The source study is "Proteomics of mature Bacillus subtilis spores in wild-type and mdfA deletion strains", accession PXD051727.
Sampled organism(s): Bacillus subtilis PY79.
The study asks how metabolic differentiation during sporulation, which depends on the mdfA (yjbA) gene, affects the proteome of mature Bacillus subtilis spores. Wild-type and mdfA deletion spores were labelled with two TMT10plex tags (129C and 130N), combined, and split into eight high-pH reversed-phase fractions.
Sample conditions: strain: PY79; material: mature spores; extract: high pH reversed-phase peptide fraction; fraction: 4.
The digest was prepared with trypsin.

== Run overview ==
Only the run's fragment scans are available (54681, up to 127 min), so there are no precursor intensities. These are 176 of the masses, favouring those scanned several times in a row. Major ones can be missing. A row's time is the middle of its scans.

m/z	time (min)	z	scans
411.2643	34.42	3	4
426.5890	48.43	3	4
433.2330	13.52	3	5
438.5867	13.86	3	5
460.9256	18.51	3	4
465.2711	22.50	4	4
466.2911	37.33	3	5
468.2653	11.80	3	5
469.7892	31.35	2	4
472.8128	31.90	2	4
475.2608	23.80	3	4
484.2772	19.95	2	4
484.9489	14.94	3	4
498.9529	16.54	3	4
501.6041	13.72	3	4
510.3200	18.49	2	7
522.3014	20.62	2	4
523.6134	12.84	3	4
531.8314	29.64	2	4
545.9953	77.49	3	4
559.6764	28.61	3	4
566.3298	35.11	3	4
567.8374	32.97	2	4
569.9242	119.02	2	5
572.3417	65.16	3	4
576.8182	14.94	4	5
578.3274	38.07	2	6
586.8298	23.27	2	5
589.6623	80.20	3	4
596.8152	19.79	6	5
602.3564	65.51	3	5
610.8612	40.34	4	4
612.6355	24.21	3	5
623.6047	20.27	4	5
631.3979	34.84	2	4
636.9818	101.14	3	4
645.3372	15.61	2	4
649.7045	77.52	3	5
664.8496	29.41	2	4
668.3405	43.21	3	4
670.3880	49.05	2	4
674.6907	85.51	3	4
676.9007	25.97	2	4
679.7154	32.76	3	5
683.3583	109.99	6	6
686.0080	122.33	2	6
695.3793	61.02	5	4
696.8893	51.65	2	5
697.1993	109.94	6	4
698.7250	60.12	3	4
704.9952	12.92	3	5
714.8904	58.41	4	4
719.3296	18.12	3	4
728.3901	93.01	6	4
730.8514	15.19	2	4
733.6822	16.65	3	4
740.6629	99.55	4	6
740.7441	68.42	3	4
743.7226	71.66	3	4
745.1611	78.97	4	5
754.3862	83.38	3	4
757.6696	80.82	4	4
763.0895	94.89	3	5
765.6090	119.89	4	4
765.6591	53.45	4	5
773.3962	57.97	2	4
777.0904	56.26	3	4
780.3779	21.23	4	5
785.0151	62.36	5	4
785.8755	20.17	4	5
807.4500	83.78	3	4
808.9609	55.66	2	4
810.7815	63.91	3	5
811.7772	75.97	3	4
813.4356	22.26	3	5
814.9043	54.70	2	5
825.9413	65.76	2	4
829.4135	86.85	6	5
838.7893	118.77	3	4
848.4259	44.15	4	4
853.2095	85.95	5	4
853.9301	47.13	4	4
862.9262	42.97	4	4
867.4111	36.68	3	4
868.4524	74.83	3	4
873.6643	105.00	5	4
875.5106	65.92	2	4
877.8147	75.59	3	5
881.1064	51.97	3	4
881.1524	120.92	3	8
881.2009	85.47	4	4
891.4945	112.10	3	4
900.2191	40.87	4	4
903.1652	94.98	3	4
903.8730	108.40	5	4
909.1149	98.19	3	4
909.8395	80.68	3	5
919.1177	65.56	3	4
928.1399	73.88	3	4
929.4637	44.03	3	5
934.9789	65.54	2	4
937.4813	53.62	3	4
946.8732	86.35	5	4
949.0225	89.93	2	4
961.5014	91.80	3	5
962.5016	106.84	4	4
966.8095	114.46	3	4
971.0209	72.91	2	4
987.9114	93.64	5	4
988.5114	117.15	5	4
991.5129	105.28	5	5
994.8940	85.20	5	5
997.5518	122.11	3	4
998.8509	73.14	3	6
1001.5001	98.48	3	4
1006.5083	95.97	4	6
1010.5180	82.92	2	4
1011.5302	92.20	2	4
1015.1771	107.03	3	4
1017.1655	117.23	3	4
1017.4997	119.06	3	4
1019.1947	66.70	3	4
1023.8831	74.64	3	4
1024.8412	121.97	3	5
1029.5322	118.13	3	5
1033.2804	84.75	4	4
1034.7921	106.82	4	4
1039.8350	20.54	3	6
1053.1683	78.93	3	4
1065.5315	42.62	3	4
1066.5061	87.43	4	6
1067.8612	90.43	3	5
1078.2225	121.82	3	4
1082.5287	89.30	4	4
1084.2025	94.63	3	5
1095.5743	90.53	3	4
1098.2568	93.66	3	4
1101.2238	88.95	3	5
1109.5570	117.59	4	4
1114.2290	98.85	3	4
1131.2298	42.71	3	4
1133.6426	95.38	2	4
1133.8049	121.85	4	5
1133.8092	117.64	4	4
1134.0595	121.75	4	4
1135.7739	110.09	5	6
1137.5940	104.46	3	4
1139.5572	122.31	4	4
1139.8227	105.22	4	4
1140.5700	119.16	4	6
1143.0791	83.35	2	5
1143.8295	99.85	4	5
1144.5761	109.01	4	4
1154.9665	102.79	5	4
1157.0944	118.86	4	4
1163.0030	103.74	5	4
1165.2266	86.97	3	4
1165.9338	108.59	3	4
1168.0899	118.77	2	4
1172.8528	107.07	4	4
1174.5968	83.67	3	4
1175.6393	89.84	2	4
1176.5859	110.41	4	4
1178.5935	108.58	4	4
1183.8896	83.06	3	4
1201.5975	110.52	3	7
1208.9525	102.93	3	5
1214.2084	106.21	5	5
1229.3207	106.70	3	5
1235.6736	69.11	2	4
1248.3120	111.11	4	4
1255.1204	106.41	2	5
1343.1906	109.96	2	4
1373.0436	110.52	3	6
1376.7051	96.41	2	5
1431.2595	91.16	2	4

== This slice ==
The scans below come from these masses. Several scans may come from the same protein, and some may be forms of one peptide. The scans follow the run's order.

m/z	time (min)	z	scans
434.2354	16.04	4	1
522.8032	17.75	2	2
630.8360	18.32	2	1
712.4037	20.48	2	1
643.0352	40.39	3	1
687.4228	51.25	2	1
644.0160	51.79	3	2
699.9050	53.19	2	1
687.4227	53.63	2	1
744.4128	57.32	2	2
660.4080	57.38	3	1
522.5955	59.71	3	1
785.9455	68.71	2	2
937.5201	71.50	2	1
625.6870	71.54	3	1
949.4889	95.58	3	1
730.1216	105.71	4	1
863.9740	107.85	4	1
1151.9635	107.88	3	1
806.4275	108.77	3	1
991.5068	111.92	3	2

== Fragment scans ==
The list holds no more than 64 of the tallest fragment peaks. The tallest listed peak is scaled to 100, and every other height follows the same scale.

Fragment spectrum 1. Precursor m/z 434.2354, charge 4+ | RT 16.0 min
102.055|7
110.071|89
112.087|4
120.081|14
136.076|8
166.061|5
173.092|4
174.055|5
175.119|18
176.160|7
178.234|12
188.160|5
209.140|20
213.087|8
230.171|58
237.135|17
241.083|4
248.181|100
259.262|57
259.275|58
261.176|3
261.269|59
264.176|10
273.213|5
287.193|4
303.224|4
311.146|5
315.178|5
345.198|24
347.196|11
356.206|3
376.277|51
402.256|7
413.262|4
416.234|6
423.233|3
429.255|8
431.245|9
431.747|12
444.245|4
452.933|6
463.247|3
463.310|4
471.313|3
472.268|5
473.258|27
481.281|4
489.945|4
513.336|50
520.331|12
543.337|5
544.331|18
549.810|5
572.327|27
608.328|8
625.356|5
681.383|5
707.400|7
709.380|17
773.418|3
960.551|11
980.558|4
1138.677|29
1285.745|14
Top candidate: unassigned

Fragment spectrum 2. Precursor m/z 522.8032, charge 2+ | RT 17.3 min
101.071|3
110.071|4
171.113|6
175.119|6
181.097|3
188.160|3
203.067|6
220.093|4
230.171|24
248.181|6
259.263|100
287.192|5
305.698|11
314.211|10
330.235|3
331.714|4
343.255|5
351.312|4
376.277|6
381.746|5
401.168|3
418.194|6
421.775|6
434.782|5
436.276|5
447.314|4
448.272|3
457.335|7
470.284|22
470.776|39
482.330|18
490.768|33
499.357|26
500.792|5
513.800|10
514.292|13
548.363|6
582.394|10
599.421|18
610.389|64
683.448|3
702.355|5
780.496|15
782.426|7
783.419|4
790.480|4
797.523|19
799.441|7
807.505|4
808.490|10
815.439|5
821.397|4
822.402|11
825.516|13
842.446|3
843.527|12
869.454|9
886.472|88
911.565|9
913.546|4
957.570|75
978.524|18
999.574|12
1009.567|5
Top candidate: (tmt)-LRQPTNS [almost certain]
Peak labels:
ion	m/z
immonium Q	101.071
y2-NH3	203.067
y2	220.093
cleaved tag	230.171
b1	343.255
y4-NH3	401.168
y4	418.194
b6(2+)	470.284
b2-NH3	482.330
b2	499.357
p-H2O(2+)	513.800
p-NH3(2+)	514.292
a3	599.421
b3-NH3	610.389
y6	702.355
a5	797.523
b5-H2O	807.505
b5-NH3	808.490
b5	825.516

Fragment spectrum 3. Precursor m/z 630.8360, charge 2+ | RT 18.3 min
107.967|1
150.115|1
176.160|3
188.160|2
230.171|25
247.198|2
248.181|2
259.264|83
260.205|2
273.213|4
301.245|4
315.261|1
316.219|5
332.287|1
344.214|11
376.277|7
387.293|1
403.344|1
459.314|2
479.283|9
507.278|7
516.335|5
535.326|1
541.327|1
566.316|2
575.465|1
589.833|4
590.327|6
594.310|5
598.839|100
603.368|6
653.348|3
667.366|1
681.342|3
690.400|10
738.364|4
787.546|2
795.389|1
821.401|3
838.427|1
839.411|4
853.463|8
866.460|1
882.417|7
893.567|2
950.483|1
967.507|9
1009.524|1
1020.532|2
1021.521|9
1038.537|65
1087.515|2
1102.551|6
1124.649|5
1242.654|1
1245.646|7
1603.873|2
Top candidate: (tmt)-NYSSGM(ox)K(tmt) [highly likely]
Peak labels:
ion	m/z
cleaved tag	230.171
a1	316.219
b1	344.214
y1	376.277
y2-CH4SO	459.314
a2	479.283
b2	507.278
y3-CH4SO	516.335
a3	566.316
b3	594.310
p-CH4SO(2+)	598.839
y4-CH4SO	603.368
a4	653.348
y4	667.366
b4	681.342
y5-CH4SO	690.400
b5	738.364
b6-CH4SO	821.401
y6-CH4SO	853.463

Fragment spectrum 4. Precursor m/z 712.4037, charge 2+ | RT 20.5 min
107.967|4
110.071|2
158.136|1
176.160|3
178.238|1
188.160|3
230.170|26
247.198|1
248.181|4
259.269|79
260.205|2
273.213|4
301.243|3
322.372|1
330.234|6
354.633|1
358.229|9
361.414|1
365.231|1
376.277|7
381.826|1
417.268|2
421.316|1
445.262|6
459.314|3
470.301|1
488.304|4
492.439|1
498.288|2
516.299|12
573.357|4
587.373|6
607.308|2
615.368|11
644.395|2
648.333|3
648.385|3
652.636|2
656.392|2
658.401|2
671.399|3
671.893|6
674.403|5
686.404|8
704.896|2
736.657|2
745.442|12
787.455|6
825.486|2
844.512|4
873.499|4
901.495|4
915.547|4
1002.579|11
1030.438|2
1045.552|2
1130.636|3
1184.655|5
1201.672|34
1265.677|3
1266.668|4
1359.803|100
Top candidate: (tmt)-QSAVATNM(ox)K(tmt) [almost certain]
Peak labels:
ion	m/z
cleaved tag	230.170
a1	330.234
b1	358.229
y1	376.277
a2	417.268
b2	445.262
y2-CH4SO	459.314
a3	488.304
b3-H2O	498.288
b3	516.299
y3-CH4SO	573.357
a4	587.373
b4	615.368
y4-CH4SO	674.403
b5	686.404
y5-CH4SO	745.442
b6	787.455
y6-CH4SO	844.512
a7	873.499
b7	901.495
y7-CH4SO	915.547
y8-CH4SO	1002.579

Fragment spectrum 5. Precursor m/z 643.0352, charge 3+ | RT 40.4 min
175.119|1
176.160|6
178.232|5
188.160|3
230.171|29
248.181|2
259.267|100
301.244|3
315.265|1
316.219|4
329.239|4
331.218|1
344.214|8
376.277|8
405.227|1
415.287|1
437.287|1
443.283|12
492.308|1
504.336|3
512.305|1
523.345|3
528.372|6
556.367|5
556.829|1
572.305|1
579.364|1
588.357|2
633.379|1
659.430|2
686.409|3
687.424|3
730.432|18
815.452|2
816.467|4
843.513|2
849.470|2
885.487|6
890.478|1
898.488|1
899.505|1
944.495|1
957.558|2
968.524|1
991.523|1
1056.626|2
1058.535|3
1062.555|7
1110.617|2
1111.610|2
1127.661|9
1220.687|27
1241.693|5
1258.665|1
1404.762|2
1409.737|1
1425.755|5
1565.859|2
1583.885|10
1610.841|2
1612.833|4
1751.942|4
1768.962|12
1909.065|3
Top candidate: (tmt)-NPAK(tmt)NEEYFK(tmt) [almost certain]
Peak labels:
ion	m/z
cleaved tag	230.171
a1	316.219
b1	344.214
y1	376.277
b5(2+)	492.308
b3	512.305
y2	523.345
b6(2+)	556.829
y3	686.409
y4	815.452
y5	944.495
y6	1058.535
b7	1241.693
b8	1404.762
y9	1583.885
Likely also present: (tmt)-VNIPEQK(tmt)/2 at m/z 643.40, with b2 443.283, y2 504.336, b3 556.367, y3 633.379, y4 730.432, y5 843.513, y6 957.558

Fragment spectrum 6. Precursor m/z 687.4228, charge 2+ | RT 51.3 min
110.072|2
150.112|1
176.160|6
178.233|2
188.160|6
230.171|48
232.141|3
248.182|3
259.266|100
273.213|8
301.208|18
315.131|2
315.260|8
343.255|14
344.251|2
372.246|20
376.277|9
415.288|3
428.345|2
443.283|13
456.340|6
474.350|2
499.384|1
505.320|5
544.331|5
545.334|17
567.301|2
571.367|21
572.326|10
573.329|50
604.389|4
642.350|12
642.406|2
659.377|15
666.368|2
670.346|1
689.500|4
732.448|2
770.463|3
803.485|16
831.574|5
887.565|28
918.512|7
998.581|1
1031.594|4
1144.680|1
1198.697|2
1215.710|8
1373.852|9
Top candidate: (tmt)-LLN(deam)AQVEK(tmt) [almost certain]
Peak labels:
ion	m/z
cleaved tag	230.171
internal N(deam)AQ	315.131
a1	315.260
b1	343.255
y1	376.277
a2	428.345
b2	456.340
y2	505.320
b3	571.367
y3	604.389
b4	642.406
y4	732.448
b5	770.463
y5	803.485
y6	918.512
b7	998.581
y7	1031.594
p	1373.852

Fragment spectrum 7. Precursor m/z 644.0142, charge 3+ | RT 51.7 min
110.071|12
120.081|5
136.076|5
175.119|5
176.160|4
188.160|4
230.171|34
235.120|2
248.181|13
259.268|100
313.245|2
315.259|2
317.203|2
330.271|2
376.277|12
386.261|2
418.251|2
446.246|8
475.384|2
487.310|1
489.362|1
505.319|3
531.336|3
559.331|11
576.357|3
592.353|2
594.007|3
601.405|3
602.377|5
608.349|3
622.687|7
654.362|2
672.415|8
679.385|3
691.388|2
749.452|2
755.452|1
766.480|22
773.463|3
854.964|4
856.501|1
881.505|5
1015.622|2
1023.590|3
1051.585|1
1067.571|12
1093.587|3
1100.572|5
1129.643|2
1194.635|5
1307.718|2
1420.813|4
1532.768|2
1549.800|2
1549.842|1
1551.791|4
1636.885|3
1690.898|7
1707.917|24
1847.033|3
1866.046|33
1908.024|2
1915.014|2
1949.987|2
Top candidate: (tmt)-SELLTM(ox)EDFSK(tmt)R [almost certain]
Peak labels:
ion	m/z
immonium F	120.081
y1	175.119
cleaved tag	230.171
b1	317.203
a2	418.251
b2	446.246
a3	531.336
b3	559.331
y3-H2O	601.405
p-CH4SO(3+)	622.687
b4	672.415
y4-NH3	749.452
b5-H2O	755.452
y4	766.480
b5	773.463
b6-CH4SO	856.501
y5	881.505
y7-CH4SO	1093.587
b8-CH4SO	1100.572
y8-CH4SO	1194.635
y9-CH4SO	1307.718
y10-CH4SO	1420.813
y11-CH4SO	1549.842

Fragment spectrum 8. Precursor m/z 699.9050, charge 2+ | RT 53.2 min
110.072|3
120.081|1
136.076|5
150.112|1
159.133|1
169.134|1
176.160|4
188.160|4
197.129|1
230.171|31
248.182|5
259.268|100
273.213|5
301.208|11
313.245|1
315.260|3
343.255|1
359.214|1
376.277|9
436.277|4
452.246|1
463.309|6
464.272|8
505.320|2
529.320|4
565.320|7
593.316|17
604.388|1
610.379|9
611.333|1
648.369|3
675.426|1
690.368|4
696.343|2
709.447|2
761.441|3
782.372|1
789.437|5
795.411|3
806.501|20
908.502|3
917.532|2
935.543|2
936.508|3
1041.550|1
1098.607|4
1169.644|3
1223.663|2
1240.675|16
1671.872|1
Top candidate: (tmt)-AYEPVFSK(tmt) [almost certain]
Peak labels:
ion	m/z
immonium F	120.081
immonium Y	136.076
cleaved tag	230.171
a1	273.213
b1	301.208
y1	376.277
a2	436.277
y2	463.309
b2	464.272
a3	565.320
b3	593.316
y3	610.379
b4	690.368
y4	709.447
a5	761.441
b5	789.437
y5	806.501
y6-H2O	917.532
y6	935.543
b6	936.508
y7	1098.607

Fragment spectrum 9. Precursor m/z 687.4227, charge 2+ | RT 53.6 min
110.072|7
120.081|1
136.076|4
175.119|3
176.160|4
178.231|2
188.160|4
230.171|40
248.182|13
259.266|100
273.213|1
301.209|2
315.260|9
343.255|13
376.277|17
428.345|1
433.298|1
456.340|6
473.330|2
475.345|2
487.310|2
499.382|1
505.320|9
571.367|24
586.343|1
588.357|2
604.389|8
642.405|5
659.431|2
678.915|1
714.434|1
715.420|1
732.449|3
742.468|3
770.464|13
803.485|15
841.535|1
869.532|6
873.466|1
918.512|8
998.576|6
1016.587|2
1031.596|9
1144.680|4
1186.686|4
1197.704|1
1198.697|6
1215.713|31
The same precursor as scan 6, but 2 min later. Recurring here: that scan's b7, y1, y2, y3, y4, y5, y6 and y7.
Top candidate: (tmt)-LLN(deam)AQVEK(tmt) [almost certain]
Peak labels:
ion	m/z
cleaved tag	230.171
a1	315.260
b1	343.255
y1	376.277
a2	428.345
b2	456.340
y2-H2O	487.310
y2	505.320
b3	571.367
y3	604.389
b4	642.405
p-NH3(2+)	678.915
y4-H2O	714.434
y4-NH3	715.420
y4	732.449
a5	742.468
b5	770.464
y5	803.485
a6	841.535
b6	869.532
y6	918.512
b7	998.576
y7	1031.596

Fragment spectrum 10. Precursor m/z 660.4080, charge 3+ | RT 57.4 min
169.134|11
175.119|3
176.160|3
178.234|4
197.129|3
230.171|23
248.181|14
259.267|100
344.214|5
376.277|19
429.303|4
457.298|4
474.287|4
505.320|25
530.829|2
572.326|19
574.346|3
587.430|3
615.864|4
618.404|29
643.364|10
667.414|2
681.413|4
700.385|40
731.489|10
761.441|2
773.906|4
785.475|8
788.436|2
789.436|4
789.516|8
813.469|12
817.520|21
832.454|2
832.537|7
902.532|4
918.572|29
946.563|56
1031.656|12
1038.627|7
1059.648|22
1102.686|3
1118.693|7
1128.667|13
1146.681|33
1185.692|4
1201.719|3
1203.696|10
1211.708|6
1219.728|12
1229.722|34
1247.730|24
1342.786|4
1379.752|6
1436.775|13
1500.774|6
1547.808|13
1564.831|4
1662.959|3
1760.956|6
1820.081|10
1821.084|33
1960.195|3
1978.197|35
Top candidate: (tmt)-K(tmt)TEEISTIIEK(tmt) via the M+1 peak [highly likely]
Peak labels:
ion	m/z
cleaved tag	230.171
y1	376.277
y2	505.320
b1	587.430
y3	618.404
y4	731.489
b3	817.520
y5	832.537
a4	918.572
b4	946.563
a5	1031.656
b5	1059.648
b6-H2O	1128.667
b6	1146.681
a7	1219.728
b7-H2O	1229.722
b7	1247.730

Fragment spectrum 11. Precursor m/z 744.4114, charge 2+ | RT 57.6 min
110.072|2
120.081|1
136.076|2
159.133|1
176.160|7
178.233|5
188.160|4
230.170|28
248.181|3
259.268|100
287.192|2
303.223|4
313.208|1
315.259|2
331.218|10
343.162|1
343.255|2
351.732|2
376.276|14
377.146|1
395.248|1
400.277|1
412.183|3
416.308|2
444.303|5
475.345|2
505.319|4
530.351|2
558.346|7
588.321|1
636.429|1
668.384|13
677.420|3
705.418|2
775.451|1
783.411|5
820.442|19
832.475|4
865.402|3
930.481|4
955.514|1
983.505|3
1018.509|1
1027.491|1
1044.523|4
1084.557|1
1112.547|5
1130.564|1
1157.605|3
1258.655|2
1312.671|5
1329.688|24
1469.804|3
Top candidate: (tmt)-TLNFDYEK(tmt) [almost certain]
Peak labels:
ion	m/z
immonium F	120.081
immonium Y	136.076
cleaved tag	230.170
a1	303.223
b1	331.218
y1	376.276
internal NFD	377.146
a2	416.308
b2	444.303
y2	505.319
a3	530.351
b3	558.346
y3	668.384
a4	677.420
b4	705.418
y4	783.411
b5	820.442
y5	930.481
a6	955.514
b6	983.505
y6-NH3	1027.491
y6	1044.523
a7	1084.557
b7	1112.547
y7	1157.605

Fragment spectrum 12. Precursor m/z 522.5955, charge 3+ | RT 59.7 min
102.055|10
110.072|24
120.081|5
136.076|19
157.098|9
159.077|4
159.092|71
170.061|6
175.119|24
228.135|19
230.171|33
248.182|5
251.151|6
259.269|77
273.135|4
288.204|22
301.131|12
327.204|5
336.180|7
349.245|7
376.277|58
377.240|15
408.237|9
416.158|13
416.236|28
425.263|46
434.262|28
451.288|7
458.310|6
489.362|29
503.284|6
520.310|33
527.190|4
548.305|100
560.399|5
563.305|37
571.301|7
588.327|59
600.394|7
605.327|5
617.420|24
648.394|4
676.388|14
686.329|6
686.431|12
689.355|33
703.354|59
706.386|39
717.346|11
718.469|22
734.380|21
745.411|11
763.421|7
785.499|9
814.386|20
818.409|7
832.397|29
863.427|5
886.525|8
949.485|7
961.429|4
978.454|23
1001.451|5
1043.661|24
Top candidate: (tmt)-FGNWEDYHLR [almost certain]
Peak labels:
ion	m/z
immonium E	102.055
immonium H	110.072
immonium F	120.081
immonium Y	136.076
immonium W	159.092
y1	175.119
cleaved tag	230.171
internal HL	251.151
internal NW-CO	273.135
y2	288.204
internal NW	301.131
a1	349.245
b1	377.240
y3-NH3	408.237
internal DYH	416.158
y3	425.263
b2	434.262
a3	520.310
b3	548.305
y4-NH3	571.301
y4	588.327
y5-NH3	686.329
y5	703.354
a4	706.386
b4	734.380
y6-H2O	814.386
y6	832.397
b5	863.427
b6-NH3	961.429
b6	978.454
y7-NH3	1001.451

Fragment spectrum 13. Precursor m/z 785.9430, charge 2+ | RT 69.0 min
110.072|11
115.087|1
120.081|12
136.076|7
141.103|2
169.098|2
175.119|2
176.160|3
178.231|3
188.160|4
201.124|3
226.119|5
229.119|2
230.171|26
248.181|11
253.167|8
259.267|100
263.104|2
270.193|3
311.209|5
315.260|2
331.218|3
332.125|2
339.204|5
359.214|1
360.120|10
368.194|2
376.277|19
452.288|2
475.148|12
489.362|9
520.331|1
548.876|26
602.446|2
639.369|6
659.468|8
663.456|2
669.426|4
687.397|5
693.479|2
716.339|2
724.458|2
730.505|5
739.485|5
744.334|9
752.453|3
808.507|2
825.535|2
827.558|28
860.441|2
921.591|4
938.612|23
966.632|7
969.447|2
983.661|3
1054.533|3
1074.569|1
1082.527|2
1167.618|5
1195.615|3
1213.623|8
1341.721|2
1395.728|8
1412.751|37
Top candidate: not identified

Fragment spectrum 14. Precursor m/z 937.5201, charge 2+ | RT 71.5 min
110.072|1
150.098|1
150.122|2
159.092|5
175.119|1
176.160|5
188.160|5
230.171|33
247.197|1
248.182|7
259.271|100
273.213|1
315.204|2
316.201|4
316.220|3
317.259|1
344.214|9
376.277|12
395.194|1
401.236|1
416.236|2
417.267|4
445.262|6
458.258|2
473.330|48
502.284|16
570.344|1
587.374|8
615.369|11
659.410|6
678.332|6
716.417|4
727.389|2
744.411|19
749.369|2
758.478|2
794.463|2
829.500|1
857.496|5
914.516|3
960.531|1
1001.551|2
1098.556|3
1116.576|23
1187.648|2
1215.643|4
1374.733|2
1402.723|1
Top candidate: (tmt)-NTGIELGSDVWPK(tmt) [highly likely]
Peak labels:
ion	m/z
immonium W	159.092
cleaved tag	230.171
a1	316.220
b1	344.214
y1	376.277
a2	417.267
b2	445.262
y2	473.330
b3	502.284
a4	587.374
b4	615.369
y3	659.410
a5	716.417
b5-NH3	727.389
b5	744.411
y4	758.478
a6	829.500
b6	857.496
b7	914.516
y6	960.531
b8	1001.551
b9	1116.576
a10	1187.648
b10	1215.643

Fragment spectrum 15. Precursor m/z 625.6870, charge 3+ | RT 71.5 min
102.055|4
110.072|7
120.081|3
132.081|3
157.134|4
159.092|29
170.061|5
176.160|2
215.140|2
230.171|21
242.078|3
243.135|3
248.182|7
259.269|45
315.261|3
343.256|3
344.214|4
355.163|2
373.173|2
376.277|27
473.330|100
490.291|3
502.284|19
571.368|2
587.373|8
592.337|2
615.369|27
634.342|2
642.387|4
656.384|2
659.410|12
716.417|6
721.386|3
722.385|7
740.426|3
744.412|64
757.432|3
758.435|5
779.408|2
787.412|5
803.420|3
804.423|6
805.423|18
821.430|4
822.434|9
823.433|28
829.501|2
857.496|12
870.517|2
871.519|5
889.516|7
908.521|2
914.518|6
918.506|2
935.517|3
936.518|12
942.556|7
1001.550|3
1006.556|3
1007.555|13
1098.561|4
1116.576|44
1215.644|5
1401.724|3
Top candidate: (tmt)-NTGIELGSDVWPK(tmt) via the M+1 peak [almost certain]
Peak labels:
ion	m/z
immonium E	102.055
immonium W	159.092
internal IE-CO	215.140
cleaved tag	230.171
internal IE	243.135
b1	344.214
internal LGSD	373.173
y1	376.277
y2	473.330
b3	502.284
a4	587.373
b4	615.369
y3-NH3	642.387
y3	659.410
a5	716.417
b5	744.412
a6	829.501
b6	857.496
b7	914.518
b8	1001.550
b9-H2O	1098.561
b9	1116.576
b10	1215.644
b11	1401.724

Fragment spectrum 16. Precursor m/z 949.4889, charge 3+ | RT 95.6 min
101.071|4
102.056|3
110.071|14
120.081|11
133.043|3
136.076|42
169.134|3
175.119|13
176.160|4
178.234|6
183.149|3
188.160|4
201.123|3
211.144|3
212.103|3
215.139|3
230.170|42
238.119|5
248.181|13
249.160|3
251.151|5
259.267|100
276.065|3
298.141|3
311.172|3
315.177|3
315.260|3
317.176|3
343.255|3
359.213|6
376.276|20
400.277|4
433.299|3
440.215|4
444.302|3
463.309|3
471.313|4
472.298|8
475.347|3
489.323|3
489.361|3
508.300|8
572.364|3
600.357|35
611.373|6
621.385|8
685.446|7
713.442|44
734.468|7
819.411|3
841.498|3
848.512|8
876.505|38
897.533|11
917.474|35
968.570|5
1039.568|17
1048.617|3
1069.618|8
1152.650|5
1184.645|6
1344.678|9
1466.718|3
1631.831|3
Top candidate: (tmt)-EIQLYYLN(deam)GLC(cam)DTAYIIHLM(ox)R via the M+1 peak [more likely than not]
Peak labels:
ion	m/z
immonium Q	101.071
immonium E	102.056
immonium H	110.071
immonium C(cam)	133.043
immonium Y	136.076
y1	175.119
cleaved tag	230.170
b1	359.213
a2	444.302
b2	472.298
y4-CH4SO	508.300
a3	572.364
b3	600.357
y5-CH4SO	621.385
a4	685.446
b4	713.442
y6-CH4SO	734.468
a5	848.512
b5	876.505
y7-CH4SO	897.533
y8-CH4SO	968.570
b6	1039.568
y9-CH4SO	1069.618
b7	1152.650
y10-CH4SO	1184.645
y11-CH4SO	1344.678

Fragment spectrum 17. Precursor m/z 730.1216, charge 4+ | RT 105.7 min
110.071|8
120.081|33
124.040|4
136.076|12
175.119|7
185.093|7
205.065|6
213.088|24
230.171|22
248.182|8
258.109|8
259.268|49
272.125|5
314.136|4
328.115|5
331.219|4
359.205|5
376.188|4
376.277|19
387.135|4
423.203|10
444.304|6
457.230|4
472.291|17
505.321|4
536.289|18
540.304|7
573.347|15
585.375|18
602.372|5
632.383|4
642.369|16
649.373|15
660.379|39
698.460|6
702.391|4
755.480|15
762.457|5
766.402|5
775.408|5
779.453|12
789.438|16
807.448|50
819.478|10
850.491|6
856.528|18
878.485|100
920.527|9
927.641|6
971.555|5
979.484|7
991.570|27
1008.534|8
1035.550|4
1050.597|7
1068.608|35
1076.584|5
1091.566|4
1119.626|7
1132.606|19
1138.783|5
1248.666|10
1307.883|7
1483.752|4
Top candidate: (tmt)-TIESFAIQEAGM(ox)FDPDTGLLLM(ox)TR [almost certain]
Peak labels:
ion	m/z
immonium F	120.081
y1	175.119
internal DP-CO	185.093
internal GM(ox)	205.065
internal DP	213.088
cleaved tag	230.171
internal QE	258.109
internal PDT	314.136
internal DPD	328.115
b1	331.219
y3-CH4SO	359.205
y3	423.203
b2	444.304
y4-CH4SO	472.291
y4	536.289
b3	573.347
y5-CH4SO	585.375
a4	632.383
b4-H2O	642.369
y5	649.373
b4	660.379
y6-CH4SO	698.460
y7-CH4SO	755.480
y6	762.457
a5	779.453
b5-H2O	789.438
b5	807.448
y7	819.478
a6	850.491
y8-CH4SO	856.528
b6	878.485
y8	920.527
y9-CH4SO	971.555
b7	991.570
y9	1035.550
y10-CH4SO	1068.608
b8	1119.626
y10	1132.606
b9	1248.666

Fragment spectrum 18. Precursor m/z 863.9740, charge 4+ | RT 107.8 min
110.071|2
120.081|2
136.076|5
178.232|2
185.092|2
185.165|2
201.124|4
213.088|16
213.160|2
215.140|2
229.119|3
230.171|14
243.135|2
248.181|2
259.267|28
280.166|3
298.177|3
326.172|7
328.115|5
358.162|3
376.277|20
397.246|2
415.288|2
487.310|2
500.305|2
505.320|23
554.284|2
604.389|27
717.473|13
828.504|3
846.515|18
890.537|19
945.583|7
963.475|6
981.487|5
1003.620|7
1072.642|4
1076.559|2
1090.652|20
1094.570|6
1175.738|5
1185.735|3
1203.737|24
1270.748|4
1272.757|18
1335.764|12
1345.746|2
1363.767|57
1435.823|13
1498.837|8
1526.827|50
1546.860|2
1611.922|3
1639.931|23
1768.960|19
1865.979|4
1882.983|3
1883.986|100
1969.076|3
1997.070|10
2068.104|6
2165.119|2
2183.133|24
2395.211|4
Top candidate: (tmt)-SK(tmt)TDLSIC(cam)YIEDIADPDLVEIVEK(tmt) [almost certain]
Peak labels:
ion	m/z
immonium Y	136.076
internal DP-CO	185.092
internal LV-CO	185.165
internal LS	201.124
internal DP	213.088
internal LV	213.160
internal IE-CO	215.140
internal DL	229.119
cleaved tag	230.171
internal IE	243.135
internal PDL	326.172
internal DPD	328.115
internal IED	358.162
y1	376.277
y2-H2O	487.310
y2	505.320
internal PDLVE	554.284
y3	604.389
y4	717.473
y5-H2O	828.504
y5	846.515
b4	890.537
y6	945.583
b5	1003.620
b6-H2O	1072.642
b6	1090.652
a7	1175.738
b7-H2O	1185.735
b7	1203.737
y9	1270.748
a8	1335.764
b8-H2O	1345.746
b8	1363.767
a9	1498.837
b9	1526.827
b11	1768.960
b12-H2O	1865.979
b12	1883.986
a13	1969.076
b13	1997.070
b14	2068.104
b15-H2O	2165.119
b15	2183.133
b17	2395.211

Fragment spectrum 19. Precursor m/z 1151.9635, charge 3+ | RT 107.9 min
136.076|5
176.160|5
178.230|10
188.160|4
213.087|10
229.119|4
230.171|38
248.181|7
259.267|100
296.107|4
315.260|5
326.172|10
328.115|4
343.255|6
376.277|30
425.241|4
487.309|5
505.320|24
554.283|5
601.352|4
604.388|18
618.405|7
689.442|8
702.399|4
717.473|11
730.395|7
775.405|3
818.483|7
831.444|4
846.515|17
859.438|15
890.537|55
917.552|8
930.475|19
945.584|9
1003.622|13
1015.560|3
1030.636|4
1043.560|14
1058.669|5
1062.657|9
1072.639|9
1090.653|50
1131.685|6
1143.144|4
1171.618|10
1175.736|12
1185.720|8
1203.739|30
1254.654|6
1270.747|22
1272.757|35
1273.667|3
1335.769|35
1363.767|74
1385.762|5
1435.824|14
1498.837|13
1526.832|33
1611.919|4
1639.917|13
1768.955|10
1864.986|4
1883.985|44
Top candidate: (tmt)-SK(tmt)TDLSIC(cam)YIEDIADPDLVEIVEK(tmt) via the M+1 peak [almost certain]
Peak labels:
ion	m/z
immonium Y	136.076
internal DP	213.087
internal DL	229.119
cleaved tag	230.171
internal PDL	326.172
internal DPD	328.115
y1	376.277
internal PDLV	425.241
y2-H2O	487.309
y2	505.320
internal PDLVE	554.283
y3	604.388
y4	717.473
y5	846.515
b4	890.537
y6	945.584
b5	1003.622
y7	1058.669
a6	1062.657
b6-H2O	1072.639
b6	1090.653
a7	1175.736
b7-H2O	1185.720
b7	1203.739
b18(2+)	1254.654
y9	1270.747
y20-NH3(2+)	1273.667
a8	1335.769
b8	1363.767
a9	1498.837
b9	1526.832
a10	1611.919
b10	1639.917
b11	1768.955
b12	1883.985

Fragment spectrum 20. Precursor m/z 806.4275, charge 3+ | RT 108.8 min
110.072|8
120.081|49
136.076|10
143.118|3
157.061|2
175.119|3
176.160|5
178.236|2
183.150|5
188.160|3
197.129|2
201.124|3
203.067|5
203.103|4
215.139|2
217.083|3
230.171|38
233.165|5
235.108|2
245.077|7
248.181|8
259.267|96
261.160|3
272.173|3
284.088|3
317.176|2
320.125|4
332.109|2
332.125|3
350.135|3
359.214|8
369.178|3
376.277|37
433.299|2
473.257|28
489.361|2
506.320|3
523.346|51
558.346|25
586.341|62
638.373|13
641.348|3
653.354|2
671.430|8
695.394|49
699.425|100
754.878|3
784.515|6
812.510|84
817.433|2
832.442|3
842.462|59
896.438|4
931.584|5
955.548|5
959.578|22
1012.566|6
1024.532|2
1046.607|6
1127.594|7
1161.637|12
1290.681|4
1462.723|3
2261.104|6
Top candidate: (tmt)-ENILLFSDEN(deam)GIFGDFK(tmt) [highly likely]
Peak labels:
ion	m/z
immonium F	120.081
internal SD	203.067
internal DE-CO	217.083
cleaved tag	230.171
internal LF-CO	233.165
internal FS	235.108
internal DE	245.077
internal LF	261.160
internal FGD	320.125
internal SDE	332.109
internal FSD-H2O	332.125
internal FSD	350.135
b1	359.214
y1	376.277
b2	473.257
y2-NH3	506.320
y2	523.346
a3	558.346
b3	586.341
y3	638.373
a4	671.430
y4	695.394
b4	699.425
a5	784.515
b5	812.510
y5	842.462
a6	931.584
y6	955.548
b6	959.578
y7	1012.566
b7	1046.607
y8	1127.594
b8	1161.637
b9	1290.681
b11	1462.723

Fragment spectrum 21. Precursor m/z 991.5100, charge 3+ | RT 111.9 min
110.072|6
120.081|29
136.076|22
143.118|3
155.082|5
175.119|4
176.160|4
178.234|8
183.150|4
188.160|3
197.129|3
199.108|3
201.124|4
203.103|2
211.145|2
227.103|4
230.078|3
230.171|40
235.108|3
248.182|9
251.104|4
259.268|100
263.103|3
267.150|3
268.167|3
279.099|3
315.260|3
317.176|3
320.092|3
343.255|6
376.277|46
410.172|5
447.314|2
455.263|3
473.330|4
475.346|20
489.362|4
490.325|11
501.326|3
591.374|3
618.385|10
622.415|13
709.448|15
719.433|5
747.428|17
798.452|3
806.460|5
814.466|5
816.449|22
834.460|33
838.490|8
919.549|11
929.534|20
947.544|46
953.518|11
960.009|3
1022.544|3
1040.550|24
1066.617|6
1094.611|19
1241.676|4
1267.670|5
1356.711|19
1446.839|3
Top candidate: (tmt)-LFQESLFFDYADGGISDESFVK(tmt) [highly likely]
Peak labels:
ion	m/z
immonium F	120.081
immonium Y	136.076
internal SL	201.124
internal DGG	230.078
cleaved tag	230.171
internal YA	235.108
internal DY-CO	251.104
internal FD	263.103
internal DY	279.099
a1	315.260
b1	343.255
y1	376.277
internal FFD	410.172
y2	475.346
b2	490.325
b3	618.385
y3	622.415
y4	709.448
a4	719.433
b4	747.428
a5	806.460
b5-H2O	816.449
b5	834.460
y5	838.490
a6	919.549
b6-H2O	929.534
b6	947.544
y6	953.518
y7-H2O	1022.544
y7	1040.550
a7	1066.617
b7	1094.611
b8	1241.676
y10	1267.670
b9	1356.711

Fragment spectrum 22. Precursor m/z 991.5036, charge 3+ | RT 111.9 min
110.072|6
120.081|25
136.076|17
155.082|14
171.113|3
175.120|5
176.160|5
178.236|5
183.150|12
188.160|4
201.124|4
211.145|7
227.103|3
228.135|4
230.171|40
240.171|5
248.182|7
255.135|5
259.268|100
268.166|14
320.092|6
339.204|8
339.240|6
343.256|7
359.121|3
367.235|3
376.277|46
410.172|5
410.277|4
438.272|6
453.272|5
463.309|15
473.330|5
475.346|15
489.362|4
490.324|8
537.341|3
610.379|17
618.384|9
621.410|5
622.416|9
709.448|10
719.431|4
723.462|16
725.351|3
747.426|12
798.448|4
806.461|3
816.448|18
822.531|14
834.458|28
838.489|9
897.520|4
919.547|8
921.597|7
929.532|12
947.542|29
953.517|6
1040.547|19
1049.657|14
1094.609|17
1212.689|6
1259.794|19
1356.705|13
The same precursor as scan 21 and at about the same time. The peaks in common include scan 21's b9, y1, y2, y3, y4, y5, y6 and y7.
Top candidate: (tmt)-LFQESLFFDYADGGISDESFVK(tmt) [almost certain]
Peak labels:
ion	m/z
immonium F	120.081
immonium Y	136.076
internal GI	171.113
internal SL	201.124
internal GGI	228.135
cleaved tag	230.171
b1	343.256
y1	376.277
internal FFD	410.172
y2	475.346
b2	490.324
b3	618.384
y3	622.416
y4	709.448
a4	719.431
b4	747.426
a5	806.461
b5-H2O	816.448
b5	834.458
y5	838.489
a6	919.547
b6-H2O	929.532
b6	947.542
y6	953.517
y7	1040.547
b7	1094.609
b9	1356.705

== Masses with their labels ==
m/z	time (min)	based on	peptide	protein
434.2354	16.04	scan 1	unknown	-
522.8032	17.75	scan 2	(tmt)-LRQPTNS	spoVAF
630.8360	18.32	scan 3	(tmt)-NYSSGM(ox)K(tmt)	tagH
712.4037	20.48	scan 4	(tmt)-QSAVATNM(ox)K(tmt)	tagH
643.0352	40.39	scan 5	(tmt)-NPAK(tmt)NEEYFK(tmt)	spoVAF
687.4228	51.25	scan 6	(tmt)-LLN(deam)AQVEK(tmt)	spoVAF
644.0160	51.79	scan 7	(tmt)-SELLTM(ox)EDFSK(tmt)R	clsB
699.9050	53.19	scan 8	(tmt)-AYEPVFSK(tmt)	clsB
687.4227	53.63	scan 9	(tmt)-LLN(deam)AQVEK(tmt)	spoVAF
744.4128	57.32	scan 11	(tmt)-TLNFDYEK(tmt)	tagH
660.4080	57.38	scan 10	(tmt)-K(tmt)TEEISTIIEK(tmt) via the M+1 peak	yjjA
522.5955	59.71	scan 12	(tmt)-FGNWEDYHLR	clsB
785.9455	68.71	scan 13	unknown	-
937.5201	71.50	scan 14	(tmt)-NTGIELGSDVWPK(tmt)	clsB
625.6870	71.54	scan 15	(tmt)-NTGIELGSDVWPK(tmt) via the M+1 peak	clsB
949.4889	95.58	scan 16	(tmt)-EIQLYYLN(deam)GLC(cam)DTAYIIHLM(ox)R via the M+1 peak (uncertain)	spoVAF, if the peptide is right
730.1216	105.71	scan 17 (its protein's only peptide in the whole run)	(tmt)-TIESFAIQEAGM(ox)FDPDTGLLLM(ox)TR	yozO (rests on one peptide)
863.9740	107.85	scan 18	(tmt)-SK(tmt)TDLSIC(cam)YIEDIADPDLVEIVEK(tmt)	spoVAF
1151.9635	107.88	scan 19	(tmt)-SK(tmt)TDLSIC(cam)YIEDIADPDLVEIVEK(tmt) via the M+1 peak	spoVAF
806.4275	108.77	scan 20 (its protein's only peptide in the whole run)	(tmt)-ENILLFSDEN(deam)GIFGDFK(tmt)	yhzB (rests on one peptide)
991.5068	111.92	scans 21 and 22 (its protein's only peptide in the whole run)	(tmt)-LFQESLFFDYADGGISDESFVK(tmt)	yhzB (rests on one peptide)

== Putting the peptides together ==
- Scans 2, 5, 6, 9, 18 and 19: 4 peptides of Stage V sporulation protein AF (spoVAF, P31845). These scans cover residues 14-23, 88-95, 181-204 and 487-493 of its 493 residues. Scan 16 may belong here too.
- Scans 3, 4 and 11: 3 peptides of Teichoic acids export ATP-binding protein TagH (tagH, P42954). These scans cover residues 142-148, 394-402 and 455-462 of its 527 residues.
- Scans 7, 8, 12, 14 and 15: 4 peptides of Minor cardiolipin synthase ClsB (clsB, P45865). These scans cover residues 33-40, 175-184, 204-216 and 369-380 of its 398 residues.
- Scans 20, 21 and 22: 2 peptides of Uncharacterized protein YhzB (yhzB, O31588). These scans cover residues 41-62 and 136-152 of its 207 residues.